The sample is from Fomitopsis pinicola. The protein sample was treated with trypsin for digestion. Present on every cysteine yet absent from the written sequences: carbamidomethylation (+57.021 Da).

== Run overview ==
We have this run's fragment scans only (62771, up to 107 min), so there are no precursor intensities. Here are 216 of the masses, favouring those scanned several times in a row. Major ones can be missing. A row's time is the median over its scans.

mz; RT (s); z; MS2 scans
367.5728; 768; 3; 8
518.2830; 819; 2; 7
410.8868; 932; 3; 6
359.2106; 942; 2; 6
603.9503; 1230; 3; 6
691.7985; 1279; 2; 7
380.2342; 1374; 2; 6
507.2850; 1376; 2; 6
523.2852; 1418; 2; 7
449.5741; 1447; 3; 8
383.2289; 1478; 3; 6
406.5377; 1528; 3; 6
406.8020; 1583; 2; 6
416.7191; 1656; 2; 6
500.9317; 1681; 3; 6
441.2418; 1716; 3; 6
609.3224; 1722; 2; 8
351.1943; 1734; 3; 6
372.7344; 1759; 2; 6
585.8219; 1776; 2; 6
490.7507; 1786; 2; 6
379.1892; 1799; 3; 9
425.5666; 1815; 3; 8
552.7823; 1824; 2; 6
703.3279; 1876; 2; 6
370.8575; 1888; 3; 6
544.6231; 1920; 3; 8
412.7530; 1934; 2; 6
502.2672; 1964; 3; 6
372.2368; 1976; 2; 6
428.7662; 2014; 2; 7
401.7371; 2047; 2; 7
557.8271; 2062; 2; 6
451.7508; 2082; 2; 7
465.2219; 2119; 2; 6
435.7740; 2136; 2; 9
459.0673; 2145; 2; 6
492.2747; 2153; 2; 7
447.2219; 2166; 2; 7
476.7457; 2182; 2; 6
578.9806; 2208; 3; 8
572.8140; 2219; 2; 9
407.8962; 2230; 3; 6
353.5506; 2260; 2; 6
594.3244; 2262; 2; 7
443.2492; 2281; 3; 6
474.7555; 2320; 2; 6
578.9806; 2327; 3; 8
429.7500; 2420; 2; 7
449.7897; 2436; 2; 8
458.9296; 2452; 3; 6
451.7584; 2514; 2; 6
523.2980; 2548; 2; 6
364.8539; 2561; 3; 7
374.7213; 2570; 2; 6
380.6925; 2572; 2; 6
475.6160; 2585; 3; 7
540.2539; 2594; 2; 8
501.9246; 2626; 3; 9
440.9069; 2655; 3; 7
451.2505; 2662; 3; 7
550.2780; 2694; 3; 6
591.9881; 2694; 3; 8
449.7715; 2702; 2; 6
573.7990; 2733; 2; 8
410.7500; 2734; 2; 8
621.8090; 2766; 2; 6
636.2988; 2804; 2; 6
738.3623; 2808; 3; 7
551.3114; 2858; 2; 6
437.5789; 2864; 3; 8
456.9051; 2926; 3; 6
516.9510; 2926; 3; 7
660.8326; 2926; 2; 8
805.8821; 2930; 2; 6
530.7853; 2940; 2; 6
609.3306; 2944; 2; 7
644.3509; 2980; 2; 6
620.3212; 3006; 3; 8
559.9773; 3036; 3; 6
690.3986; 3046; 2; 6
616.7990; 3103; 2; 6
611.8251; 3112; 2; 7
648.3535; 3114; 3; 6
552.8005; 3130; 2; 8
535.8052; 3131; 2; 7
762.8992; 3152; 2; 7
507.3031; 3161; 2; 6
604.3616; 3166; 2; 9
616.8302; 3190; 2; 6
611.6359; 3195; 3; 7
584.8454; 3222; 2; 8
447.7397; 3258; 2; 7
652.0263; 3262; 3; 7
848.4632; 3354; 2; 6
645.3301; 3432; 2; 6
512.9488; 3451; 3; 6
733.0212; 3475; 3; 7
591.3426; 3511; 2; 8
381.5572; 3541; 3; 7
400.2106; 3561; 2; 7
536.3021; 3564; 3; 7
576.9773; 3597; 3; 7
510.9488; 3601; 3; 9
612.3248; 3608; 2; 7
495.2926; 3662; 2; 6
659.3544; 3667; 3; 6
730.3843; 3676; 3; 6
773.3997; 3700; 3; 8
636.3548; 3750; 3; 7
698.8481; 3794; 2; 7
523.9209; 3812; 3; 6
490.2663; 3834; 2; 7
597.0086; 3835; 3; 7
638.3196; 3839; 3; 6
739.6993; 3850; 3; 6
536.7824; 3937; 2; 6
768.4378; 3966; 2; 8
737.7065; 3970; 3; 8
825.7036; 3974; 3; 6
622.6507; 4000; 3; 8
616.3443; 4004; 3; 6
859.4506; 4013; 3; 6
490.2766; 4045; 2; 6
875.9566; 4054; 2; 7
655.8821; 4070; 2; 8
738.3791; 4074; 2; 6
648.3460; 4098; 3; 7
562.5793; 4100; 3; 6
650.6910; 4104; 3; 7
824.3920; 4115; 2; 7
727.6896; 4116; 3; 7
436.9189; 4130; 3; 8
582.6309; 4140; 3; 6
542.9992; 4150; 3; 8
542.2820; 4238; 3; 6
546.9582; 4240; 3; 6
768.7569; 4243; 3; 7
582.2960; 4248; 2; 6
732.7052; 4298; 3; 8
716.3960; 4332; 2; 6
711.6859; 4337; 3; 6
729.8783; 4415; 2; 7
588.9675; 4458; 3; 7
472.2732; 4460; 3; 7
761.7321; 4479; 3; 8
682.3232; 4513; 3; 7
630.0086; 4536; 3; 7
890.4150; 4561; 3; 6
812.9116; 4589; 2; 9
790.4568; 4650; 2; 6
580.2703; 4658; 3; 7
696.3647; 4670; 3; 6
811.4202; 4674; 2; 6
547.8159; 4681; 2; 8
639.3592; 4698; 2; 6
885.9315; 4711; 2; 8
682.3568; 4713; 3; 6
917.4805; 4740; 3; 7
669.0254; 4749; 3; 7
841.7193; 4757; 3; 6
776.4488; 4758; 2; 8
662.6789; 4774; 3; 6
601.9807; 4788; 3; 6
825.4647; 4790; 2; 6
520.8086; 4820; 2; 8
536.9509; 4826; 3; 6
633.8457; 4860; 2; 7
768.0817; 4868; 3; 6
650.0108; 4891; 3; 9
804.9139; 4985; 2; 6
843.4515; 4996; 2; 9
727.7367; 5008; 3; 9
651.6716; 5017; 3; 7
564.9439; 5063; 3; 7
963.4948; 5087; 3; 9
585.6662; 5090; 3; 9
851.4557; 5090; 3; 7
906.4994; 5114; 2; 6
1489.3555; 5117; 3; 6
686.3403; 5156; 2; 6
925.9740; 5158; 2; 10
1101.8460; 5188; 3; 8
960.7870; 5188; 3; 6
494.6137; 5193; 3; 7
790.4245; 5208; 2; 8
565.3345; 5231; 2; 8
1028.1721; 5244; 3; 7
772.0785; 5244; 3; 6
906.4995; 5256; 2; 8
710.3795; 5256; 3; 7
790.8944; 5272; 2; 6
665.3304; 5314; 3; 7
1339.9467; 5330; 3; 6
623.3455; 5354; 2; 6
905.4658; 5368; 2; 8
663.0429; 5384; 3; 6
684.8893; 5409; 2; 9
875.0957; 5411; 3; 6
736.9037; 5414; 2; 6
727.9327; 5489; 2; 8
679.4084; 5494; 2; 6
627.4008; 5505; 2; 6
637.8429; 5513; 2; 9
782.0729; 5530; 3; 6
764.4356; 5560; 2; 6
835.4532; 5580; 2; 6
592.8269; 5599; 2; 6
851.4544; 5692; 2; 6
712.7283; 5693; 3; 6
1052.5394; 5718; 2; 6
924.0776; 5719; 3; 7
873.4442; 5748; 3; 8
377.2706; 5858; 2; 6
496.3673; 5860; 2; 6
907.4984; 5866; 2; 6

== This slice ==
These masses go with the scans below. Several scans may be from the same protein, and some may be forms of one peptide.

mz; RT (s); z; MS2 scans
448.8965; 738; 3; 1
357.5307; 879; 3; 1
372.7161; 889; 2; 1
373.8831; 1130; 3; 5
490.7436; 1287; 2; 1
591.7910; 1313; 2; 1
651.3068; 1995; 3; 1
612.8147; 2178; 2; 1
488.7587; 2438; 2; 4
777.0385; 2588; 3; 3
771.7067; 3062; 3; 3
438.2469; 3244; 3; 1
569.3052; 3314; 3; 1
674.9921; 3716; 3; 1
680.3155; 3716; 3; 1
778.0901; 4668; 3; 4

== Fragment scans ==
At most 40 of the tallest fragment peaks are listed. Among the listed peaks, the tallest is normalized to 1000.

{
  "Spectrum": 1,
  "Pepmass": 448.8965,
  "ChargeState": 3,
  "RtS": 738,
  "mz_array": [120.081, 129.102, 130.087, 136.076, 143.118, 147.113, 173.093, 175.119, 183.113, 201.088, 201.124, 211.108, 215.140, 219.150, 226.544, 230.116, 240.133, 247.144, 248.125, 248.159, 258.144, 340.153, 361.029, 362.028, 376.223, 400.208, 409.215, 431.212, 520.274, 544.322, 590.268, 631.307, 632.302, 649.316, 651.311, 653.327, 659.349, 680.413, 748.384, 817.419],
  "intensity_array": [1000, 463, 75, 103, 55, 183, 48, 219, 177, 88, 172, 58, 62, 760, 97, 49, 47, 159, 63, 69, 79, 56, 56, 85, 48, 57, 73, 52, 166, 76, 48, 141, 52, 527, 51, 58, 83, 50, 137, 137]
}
Ions assigned: {"y1 +K": 147.113, "y5": 544.322, "y6 +D": 659.349, "y8 +GT": 817.419, "y8^2": 409.215, "y1-H2O": 129.102, "y1-NH3": 130.087, "y8-H2O^2": 400.208, "b2-H2O": 211.108, "b3-H2O": 340.153, "a2": 201.124}
Ranked matches:
1. EVEAVGTDSGRPK - 0.90
Looks chimeric with: FVEGSTQK, 2+, precursor 448.23. Ions: b2 247.144, y3 376.223, y5 520.274, y6 649.316, y7 748.384

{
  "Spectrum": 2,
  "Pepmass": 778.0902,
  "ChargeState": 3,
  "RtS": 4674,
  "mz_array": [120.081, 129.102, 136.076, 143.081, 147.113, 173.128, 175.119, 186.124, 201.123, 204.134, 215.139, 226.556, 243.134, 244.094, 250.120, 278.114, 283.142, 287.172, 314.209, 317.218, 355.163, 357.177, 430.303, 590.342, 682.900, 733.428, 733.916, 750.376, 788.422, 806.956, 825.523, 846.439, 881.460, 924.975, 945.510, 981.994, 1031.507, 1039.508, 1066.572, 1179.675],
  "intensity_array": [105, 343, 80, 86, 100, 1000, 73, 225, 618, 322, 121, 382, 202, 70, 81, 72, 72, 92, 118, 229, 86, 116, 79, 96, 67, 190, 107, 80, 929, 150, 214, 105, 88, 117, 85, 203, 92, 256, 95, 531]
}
Ions assigned: {"y1 +K": 147.113, "y2 +G": 204.134, "y3 +I": 317.218, "y4 +I": 430.303, "y8": 825.523, "y11 +PQE": 1179.675, "y11^2": 590.342, "y13^2 +GK": 682.900, "y14^2 +T": 733.428, "y15^2 +F": 806.956, "y17^2 +NY": 945.510, "y19^2 +LE": 1066.572, "b2 +SI": 201.123, "b3 +L": 314.209, "y1-H2O": 129.102, "y2-H2O": 186.124, "a2": 173.128, "int. LE-CO": 215.139, "int. LE": 243.134, "int. EN": 244.094, "int. NY-CO": 250.120, "int. NY": 278.114, "int. PAN": 283.142, "int. TGK": 287.172, "int. PQE": 355.163, "int. LEN": 357.177, "imm F": 120.081, "imm Y": 136.076}
Ranked matches:
1. SILENYFTGKPQEPANIIIGK - 0.99

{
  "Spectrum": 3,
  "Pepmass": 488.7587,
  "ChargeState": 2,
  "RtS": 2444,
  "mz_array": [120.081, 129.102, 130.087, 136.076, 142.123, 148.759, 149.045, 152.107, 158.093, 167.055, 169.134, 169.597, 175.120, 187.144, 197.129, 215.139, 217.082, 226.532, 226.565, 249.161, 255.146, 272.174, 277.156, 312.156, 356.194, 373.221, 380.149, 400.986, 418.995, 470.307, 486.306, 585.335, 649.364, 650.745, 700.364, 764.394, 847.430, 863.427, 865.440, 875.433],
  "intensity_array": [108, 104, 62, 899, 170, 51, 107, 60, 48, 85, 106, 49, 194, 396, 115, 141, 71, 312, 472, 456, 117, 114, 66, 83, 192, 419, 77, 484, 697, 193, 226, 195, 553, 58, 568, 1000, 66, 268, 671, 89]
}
Ions assigned: {"y1 +R": 175.120, "y2 +P": 272.174, "y4 +VV": 470.307, "y5 +D": 585.335, "y6 +D": 700.364, "y7 +Y": 863.427, "b2 +LY": 277.156, "y1-NH3": 158.093, "y2-NH3": 255.146, "a2": 249.161, "imm Y": 136.076}
Ranked matches:
1. LYDDVVPR - 0.99

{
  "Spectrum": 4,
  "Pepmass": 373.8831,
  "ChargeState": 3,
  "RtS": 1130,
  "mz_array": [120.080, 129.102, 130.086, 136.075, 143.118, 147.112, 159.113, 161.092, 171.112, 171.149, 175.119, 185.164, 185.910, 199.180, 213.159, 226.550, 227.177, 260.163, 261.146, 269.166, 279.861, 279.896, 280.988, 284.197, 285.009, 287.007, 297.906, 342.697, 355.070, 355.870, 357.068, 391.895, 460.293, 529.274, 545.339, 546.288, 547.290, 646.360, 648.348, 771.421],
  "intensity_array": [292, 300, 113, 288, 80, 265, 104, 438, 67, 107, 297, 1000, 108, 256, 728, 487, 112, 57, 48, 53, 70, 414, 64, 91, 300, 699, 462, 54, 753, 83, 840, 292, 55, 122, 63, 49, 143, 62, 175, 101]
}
Ions assigned: nothing assigned
Ranked matches: unassigned

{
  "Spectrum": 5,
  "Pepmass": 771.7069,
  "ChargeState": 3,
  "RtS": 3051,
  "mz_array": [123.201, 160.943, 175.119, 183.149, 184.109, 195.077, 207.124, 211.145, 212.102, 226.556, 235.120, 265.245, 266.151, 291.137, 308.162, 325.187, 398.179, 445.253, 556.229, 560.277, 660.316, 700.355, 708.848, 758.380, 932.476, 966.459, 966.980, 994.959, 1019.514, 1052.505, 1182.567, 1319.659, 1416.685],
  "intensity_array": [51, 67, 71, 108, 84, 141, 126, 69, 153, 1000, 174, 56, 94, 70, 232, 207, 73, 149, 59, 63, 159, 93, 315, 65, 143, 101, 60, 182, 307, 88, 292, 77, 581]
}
Ions assigned: {"y1 +R": 175.119, "y4 +AQA": 445.253, "y5 +D": 560.277, "y9": 932.476, "y10 +S": 1019.514, "y11 +Y": 1182.567, "y12^2 +H": 660.316, "y13 +P": 1416.685, "y13^2": 708.848, "y14^2 +V": 758.380, "y19^2": 966.459, "y20^2 +G": 994.959, "b2 +NP": 212.102, "b3 +L": 325.187, "b2-NH3": 195.077, "b3-NH3": 308.162, "a2": 184.109, "int. PL-CO": 183.149, "int. PH-CO": 207.124, "int. PL": 211.145, "int. PH": 235.120, "int. PHY": 398.179}
Ranked matches:
1. NPLGGGNGMVPHYSGTTLDAQAR - 0.99

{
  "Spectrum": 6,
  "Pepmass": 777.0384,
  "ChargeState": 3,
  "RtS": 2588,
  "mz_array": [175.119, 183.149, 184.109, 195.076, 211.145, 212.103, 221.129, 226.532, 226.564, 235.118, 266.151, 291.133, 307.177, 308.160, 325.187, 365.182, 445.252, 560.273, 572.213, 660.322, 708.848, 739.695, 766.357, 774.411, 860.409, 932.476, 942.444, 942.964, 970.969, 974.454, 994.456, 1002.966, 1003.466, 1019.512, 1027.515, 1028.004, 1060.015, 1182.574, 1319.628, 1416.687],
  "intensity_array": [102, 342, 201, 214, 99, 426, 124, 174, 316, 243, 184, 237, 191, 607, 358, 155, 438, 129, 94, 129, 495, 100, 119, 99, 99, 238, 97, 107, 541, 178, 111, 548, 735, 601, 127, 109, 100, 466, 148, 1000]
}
Against scan 5, this peptide measures about 15.99 Da heavier. The peaks in common include scan 5's y4, y5, y9, y10, y11, y12^2, y13 and y13^2. Shifted by that mass, divided by the ion's charge: that scan's y19^2 to 974.454, y20^2 to 1002.966.
Ions assigned: {"y1 +R": 175.119, "y4 +AQA": 445.252, "y5 +D": 560.273, "y7 +TL": 774.411, "y9 +GT": 932.476, "y10 +S": 1019.512, "y11 +Y": 1182.574, "y12 +H": 1319.628, "y12^2": 660.322, "y13 +P": 1416.687, "y13^2": 708.848, "y16^2 +GM[Oxidation]V": 860.409, "y19^2 +GGN": 974.454, "y20^2 +G": 1002.966, "b2 +NP": 212.103, "b3 +L": 325.187, "y20-CH4SO^2": 970.969, "y20-NH3^2": 994.456, "b2-NH3": 195.076, "b3-H2O": 307.177, "b3-NH3": 308.160, "b4-NH3": 365.182, "a2": 184.109, "int. PL-CO": 183.149, "int. PL": 211.145, "int. PH": 235.118, "y20^2 isotope": 1003.466}
Ranked matches:
1. NPLGGGNGM[Oxidation]VPHYSGTTLDAQAR - 0.99

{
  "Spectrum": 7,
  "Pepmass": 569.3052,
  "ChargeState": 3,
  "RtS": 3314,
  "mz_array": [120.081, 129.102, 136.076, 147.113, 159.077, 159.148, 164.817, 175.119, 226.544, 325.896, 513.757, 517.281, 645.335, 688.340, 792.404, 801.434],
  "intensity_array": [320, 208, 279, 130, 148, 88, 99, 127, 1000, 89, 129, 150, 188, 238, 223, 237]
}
Ions assigned: {"y1 +R": 175.119, "y4 +NEV": 517.281, "y5 +Q": 645.335, "y6 +F": 792.404, "b6": 688.340, "b7 +L": 801.434, "imm F": 120.081, "imm Y": 136.076}
Ranked matches:
1. RPPSSYLLFQNEVR - 0.90

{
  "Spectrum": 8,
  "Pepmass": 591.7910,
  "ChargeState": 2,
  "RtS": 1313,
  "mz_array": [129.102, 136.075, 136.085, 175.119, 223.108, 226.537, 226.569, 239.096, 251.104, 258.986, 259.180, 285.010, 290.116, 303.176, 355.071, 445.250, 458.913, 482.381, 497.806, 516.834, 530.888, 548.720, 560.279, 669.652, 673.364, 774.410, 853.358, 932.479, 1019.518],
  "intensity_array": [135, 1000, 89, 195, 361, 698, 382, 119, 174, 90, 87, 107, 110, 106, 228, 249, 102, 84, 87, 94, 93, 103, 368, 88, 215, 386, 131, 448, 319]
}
Relative to scan 5, the neutral mass is about 1130.53 Da lighter. Shared peaks include that scan's y1, y4, y5, y9 and y10.
Ions assigned: {"y1 +R": 175.119, "y4 +AQA": 445.250, "y5 +D": 560.279, "y6 +L": 673.364, "y7 +T": 774.410, "y9 +GT": 932.479, "y10 +S": 1019.518, "b2 +YS": 251.104, "b3-H2O": 290.116, "a2": 223.108, "imm Y": 136.075}
Ranked matches:
1. YSGTTLDAQAR - 0.99

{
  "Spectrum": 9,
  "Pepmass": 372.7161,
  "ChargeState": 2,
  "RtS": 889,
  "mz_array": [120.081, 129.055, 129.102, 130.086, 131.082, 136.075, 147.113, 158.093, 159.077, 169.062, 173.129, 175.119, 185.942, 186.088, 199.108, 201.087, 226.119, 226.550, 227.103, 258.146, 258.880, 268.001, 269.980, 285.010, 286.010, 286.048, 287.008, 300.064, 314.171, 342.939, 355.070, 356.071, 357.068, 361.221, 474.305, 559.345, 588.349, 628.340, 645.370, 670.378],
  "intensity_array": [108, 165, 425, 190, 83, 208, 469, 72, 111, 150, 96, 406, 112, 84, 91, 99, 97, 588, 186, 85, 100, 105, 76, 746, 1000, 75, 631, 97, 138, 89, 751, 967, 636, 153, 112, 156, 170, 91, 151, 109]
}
Ions assigned: {"y1 +K": 147.113, "y5": 559.345, "b2 +GQ": 186.088, "y1-H2O": 129.102, "y1-NH3": 130.086, "y6-NH3": 670.378, "b2-NH3": 169.062, "a2": 158.093}
Ranked matches:
1. GQAELVK - 0.70

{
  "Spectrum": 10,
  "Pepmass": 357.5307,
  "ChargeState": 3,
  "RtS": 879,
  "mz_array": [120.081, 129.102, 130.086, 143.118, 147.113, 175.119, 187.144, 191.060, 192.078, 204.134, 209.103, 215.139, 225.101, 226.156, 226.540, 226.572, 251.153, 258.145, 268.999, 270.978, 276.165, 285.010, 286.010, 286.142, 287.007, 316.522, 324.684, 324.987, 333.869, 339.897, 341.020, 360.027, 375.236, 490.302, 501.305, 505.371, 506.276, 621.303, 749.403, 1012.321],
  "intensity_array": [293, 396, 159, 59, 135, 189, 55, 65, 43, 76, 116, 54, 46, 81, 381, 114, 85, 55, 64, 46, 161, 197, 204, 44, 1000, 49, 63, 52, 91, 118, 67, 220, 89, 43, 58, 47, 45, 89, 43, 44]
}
Ions assigned: {"y1 +R": 175.119, "y2 +T": 276.165, "y3 +V": 375.236, "y4 +M": 506.276, "y5 +D": 621.303, "y6 +K": 749.403, "b2 +AH": 209.103}
Ranked matches:
1. AHLKDMVTR - 0.90

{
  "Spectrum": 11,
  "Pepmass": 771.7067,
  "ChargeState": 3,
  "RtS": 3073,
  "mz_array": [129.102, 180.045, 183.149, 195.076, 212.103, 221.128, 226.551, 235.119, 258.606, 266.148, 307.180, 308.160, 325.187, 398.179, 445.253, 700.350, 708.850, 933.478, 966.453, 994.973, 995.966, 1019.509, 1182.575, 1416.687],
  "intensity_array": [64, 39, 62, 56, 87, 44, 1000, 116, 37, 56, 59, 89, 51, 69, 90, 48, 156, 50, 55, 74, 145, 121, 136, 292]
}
Same precursor as scan 5 and at about the same time. Shared peaks include scan 5's b3, y4, y10, y11, y13, y13^2, y19^2 and y20^2.
Ions assigned: {"y4": 445.253, "y10": 1019.509, "y11 +Y": 1182.575, "y13 +PH": 1416.687, "y13^2": 708.850, "y19^2": 966.453, "y20^2 +G": 994.973, "b2 +NP": 212.103, "b3 +L": 325.187, "b2-NH3": 195.076, "b3-H2O": 307.180, "b3-NH3": 308.160, "int. PH": 235.119}
Ranked matches:
1. NPLGGGNGMVPHYSGTTLDAQAR - 0.90

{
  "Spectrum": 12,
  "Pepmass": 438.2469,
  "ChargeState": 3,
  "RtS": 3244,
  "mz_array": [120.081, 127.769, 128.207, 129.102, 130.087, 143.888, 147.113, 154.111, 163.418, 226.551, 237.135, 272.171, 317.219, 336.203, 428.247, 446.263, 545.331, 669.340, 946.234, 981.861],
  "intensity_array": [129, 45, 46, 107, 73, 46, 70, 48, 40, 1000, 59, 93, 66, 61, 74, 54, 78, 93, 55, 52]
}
Ions assigned: {"y1 +K": 147.113, "y3 +GL": 317.219, "y4 +E": 446.263, "y5 +V": 545.331, "b2 +HV": 237.135, "b3 +V": 336.203, "b6 +FGE": 669.340, "y1-H2O": 129.102, "y1-NH3": 130.087, "y4-H2O": 428.247, "imm F": 120.081}
Ranked matches:
1. HVVFGEVVEGLK - 0.99

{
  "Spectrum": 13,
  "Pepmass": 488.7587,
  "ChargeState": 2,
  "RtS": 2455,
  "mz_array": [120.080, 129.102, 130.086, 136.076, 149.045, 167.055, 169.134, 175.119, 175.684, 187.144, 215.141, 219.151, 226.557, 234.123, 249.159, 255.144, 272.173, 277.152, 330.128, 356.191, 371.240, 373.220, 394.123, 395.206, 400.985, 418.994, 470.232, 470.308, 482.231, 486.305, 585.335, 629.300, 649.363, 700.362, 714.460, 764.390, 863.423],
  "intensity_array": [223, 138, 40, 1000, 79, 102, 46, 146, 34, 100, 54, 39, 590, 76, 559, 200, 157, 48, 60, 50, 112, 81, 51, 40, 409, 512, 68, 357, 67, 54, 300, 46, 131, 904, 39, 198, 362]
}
Same precursor as scan 3 and at about the same time. Recurring here: that scan's b2, y1, y2, y4, y5, y6 and y7.
Ions assigned: {"y1 +R": 175.119, "y2 +P": 272.173, "y3 +V": 371.240, "y4 +V": 470.308, "y5 +D": 585.335, "y6 +D": 700.362, "y7 +Y": 863.423, "b2 +LY": 277.152, "y2-NH3": 255.144, "a2": 249.159, "int. DDV": 330.128, "int. YDD": 394.123, "imm Y": 136.076}
Ranked matches:
1. LYDDVVPR - 0.99

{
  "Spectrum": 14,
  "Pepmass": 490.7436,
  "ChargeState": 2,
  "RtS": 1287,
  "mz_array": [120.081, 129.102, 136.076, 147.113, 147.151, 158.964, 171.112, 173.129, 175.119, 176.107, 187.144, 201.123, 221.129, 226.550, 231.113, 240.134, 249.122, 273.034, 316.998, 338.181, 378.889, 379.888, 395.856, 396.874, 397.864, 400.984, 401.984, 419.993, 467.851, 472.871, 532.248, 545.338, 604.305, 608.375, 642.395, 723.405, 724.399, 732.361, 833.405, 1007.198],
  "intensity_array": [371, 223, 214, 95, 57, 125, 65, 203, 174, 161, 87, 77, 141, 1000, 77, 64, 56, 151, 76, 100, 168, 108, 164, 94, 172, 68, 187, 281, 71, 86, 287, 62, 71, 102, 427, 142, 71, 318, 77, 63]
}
Ions assigned: {"y1 +R": 175.119, "y5": 532.248, "y7 +SL": 732.361, "y8 +T": 833.405, "b2 +FT": 249.122, "b2-H2O": 231.113, "a2": 221.129, "imm F": 120.081}
Ranked matches:
1. FTSLGGQDR - 0.98

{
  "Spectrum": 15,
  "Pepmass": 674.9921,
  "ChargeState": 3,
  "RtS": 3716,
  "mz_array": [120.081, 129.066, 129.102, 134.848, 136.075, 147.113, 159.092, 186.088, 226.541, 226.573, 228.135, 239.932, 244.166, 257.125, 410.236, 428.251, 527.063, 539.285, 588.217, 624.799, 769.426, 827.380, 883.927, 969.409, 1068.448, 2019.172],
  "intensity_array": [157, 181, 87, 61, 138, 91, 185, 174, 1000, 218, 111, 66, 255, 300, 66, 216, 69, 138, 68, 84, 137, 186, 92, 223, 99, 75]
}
Ions assigned: {"y1 +K": 147.113, "y2 +P": 244.166, "y4 +PS": 428.251, "y7 +NVQ": 769.426, "y11^2": 624.799, "y15^2": 827.380, "y16^2 +I": 883.927, "b2 +AG": 129.066, "b3 +Q": 257.125, "b10": 969.409, "y1-H2O": 129.102, "y4-H2O": 410.236, "y5-NH3": 539.285, "int. GQ": 186.088, "int. IN": 228.135, "imm Y": 136.075, "imm W": 159.092}
Ranked matches:
1. AGQINGYAGDVWNVQPSPK, carrying a sodium ion in place of a proton (+21.982 Da) at an undetermined site - 0.90

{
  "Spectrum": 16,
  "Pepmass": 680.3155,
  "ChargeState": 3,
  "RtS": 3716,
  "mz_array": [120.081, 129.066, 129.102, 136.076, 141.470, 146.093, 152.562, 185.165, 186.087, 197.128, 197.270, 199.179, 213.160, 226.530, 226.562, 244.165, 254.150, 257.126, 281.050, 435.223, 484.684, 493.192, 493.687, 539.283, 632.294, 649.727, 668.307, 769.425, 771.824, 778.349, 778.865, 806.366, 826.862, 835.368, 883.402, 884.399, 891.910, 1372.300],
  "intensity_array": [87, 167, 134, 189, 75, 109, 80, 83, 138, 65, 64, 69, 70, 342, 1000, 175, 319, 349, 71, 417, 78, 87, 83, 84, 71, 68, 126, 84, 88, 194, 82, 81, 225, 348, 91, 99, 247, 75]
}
Ions assigned: {"y2 +PK": 244.165, "y7": 769.425, "y12^2": 668.307, "y14^2 +GY": 778.349, "y15^2 +N": 835.368, "y16^2 +I": 891.910, "b2 +AG": 129.066, "b3 +Q": 257.126, "y1-H2O": 129.102, "y5-NH3": 539.283, "y15-NH3^2": 826.862, "y16-NH3^2": 883.402, "imm Y": 136.076}
Ranked matches:
1. AGQINGYAGDVWNVQPSPK + a calcium ion in place of two protons (+37.947 Da) (site open) - 0.40

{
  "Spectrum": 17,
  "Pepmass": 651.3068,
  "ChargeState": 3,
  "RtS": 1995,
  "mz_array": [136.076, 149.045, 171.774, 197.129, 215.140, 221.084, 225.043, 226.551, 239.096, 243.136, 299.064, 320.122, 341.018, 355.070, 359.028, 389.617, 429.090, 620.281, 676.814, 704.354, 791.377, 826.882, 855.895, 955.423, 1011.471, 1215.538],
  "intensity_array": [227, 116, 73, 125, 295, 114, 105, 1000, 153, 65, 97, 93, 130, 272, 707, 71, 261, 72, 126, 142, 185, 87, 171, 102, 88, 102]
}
Ions assigned: {"y6": 704.354, "y7 +S": 791.377, "y9 +GY": 1011.471, "y12^2 +HGF": 676.814, "b2 +EL": 243.136, "a2": 215.140, "imm Y": 136.076}
Ranked matches:
1. ELATGQHGFGYSGSTFHR - 0.90

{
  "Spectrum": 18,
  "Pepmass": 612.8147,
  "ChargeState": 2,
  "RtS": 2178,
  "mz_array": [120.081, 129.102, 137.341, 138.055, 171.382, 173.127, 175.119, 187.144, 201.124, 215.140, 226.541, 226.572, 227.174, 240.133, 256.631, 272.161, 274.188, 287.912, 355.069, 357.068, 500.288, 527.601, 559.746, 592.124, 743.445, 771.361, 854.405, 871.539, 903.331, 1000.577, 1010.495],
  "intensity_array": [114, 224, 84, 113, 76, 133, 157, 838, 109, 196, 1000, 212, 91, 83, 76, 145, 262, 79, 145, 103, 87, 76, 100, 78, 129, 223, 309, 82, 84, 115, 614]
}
Ions assigned: {"y1 +R": 175.119, "y2 +V": 274.188, "y7": 854.405, "y9 +GV": 1010.495, "b2 +TI": 215.140, "b3 +G": 272.161, "a2": 187.144}
Ranked matches:
1. TIGVSNTYDVR - 0.99

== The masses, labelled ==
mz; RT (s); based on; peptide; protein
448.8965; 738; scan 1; EVEAVGTDSGRPK; Peptidyl-prolyl cis-trans isomerase (S8F8E9)
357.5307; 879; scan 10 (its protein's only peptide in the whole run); AHLKDMVTR; Sugar phosphate phosphatase (S8DS56) (rests on one peptide)
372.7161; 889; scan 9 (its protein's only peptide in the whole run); GQAELVK (uncertain); Uncharacterized protein (S8EDA1), if the peptide is right (rests on one peptide)
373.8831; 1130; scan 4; unknown; -
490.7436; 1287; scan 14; FTSLGGQDR; NADP-dependent oxidoreductase domain-containing protein (S8EV92)
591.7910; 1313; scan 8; YSGTTLDAQAR; Formate dehydrogenase (S8G416)
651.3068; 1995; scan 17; ELATGQHGFGYSGSTFHR; Peptidyl-prolyl cis-trans isomerase (S8F8E9)
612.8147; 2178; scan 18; TIGVSNTYDVR; NADP-dependent oxidoreductase domain-containing protein (S8EV92)
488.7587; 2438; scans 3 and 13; LYDDVVPR; Peptidyl-prolyl cis-trans isomerase (S8F8E9)
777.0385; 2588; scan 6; NPLGGGNGM[Oxidation]VPHYSGTTLDAQAR; Formate dehydrogenase (S8G416)
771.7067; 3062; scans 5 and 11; NPLGGGNGMVPHYSGTTLDAQAR; Formate dehydrogenase (S8G416)
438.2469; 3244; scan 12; HVVFGEVVEGLK; Peptidyl-prolyl cis-trans isomerase (S8F8E9)
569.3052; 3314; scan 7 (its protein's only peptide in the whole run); RPPSSYLLFQNEVR; HMG-box (A0A165U6G3) (rests on one peptide)
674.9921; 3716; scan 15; AGQINGYAGDVWNVQPSPK plus a sodium ion in place of a proton (+21.982 Da), site not determined; Formate dehydrogenase (S8G416)
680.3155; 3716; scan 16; AGQINGYAGDVWNVQPSPK plus a calcium ion in place of two protons (+37.947 Da), site not determined (only a guess); Formate dehydrogenase (S8G416), if the peptide is right
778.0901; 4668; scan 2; SILENYFTGKPQEPANIIIGK; Formate dehydrogenase (S8G416)

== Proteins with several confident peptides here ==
- Scans 1, 3, 12, 13 and 17: 4 peptides of Peptidyl-prolyl cis-trans isomerase (FOMPIDRAFT_1024852, S8F8E9, Fomitopsis schrenkii). These scans cover residues 22-29, 36-53, 124-135 and 139-151 of its 162 residues.
- Scans 2, 5, 6, 8, 11 and 15: 4 peptides of Formate dehydrogenase (FOMPIDRAFT_1039841, S8G416, Fomitopsis schrenkii). These scans cover residues 271-289, 298-320 and 327-347 of its 358 residues. Scan 16 may belong here too.
- Scans 14 and 18: 2 peptides of NADP-dependent oxidoreductase domain-containing protein (FOMPIDRAFT_95982, S8EV92, Fomitopsis schrenkii). These scans cover residues 70-78 and 143-153 of its 286 residues.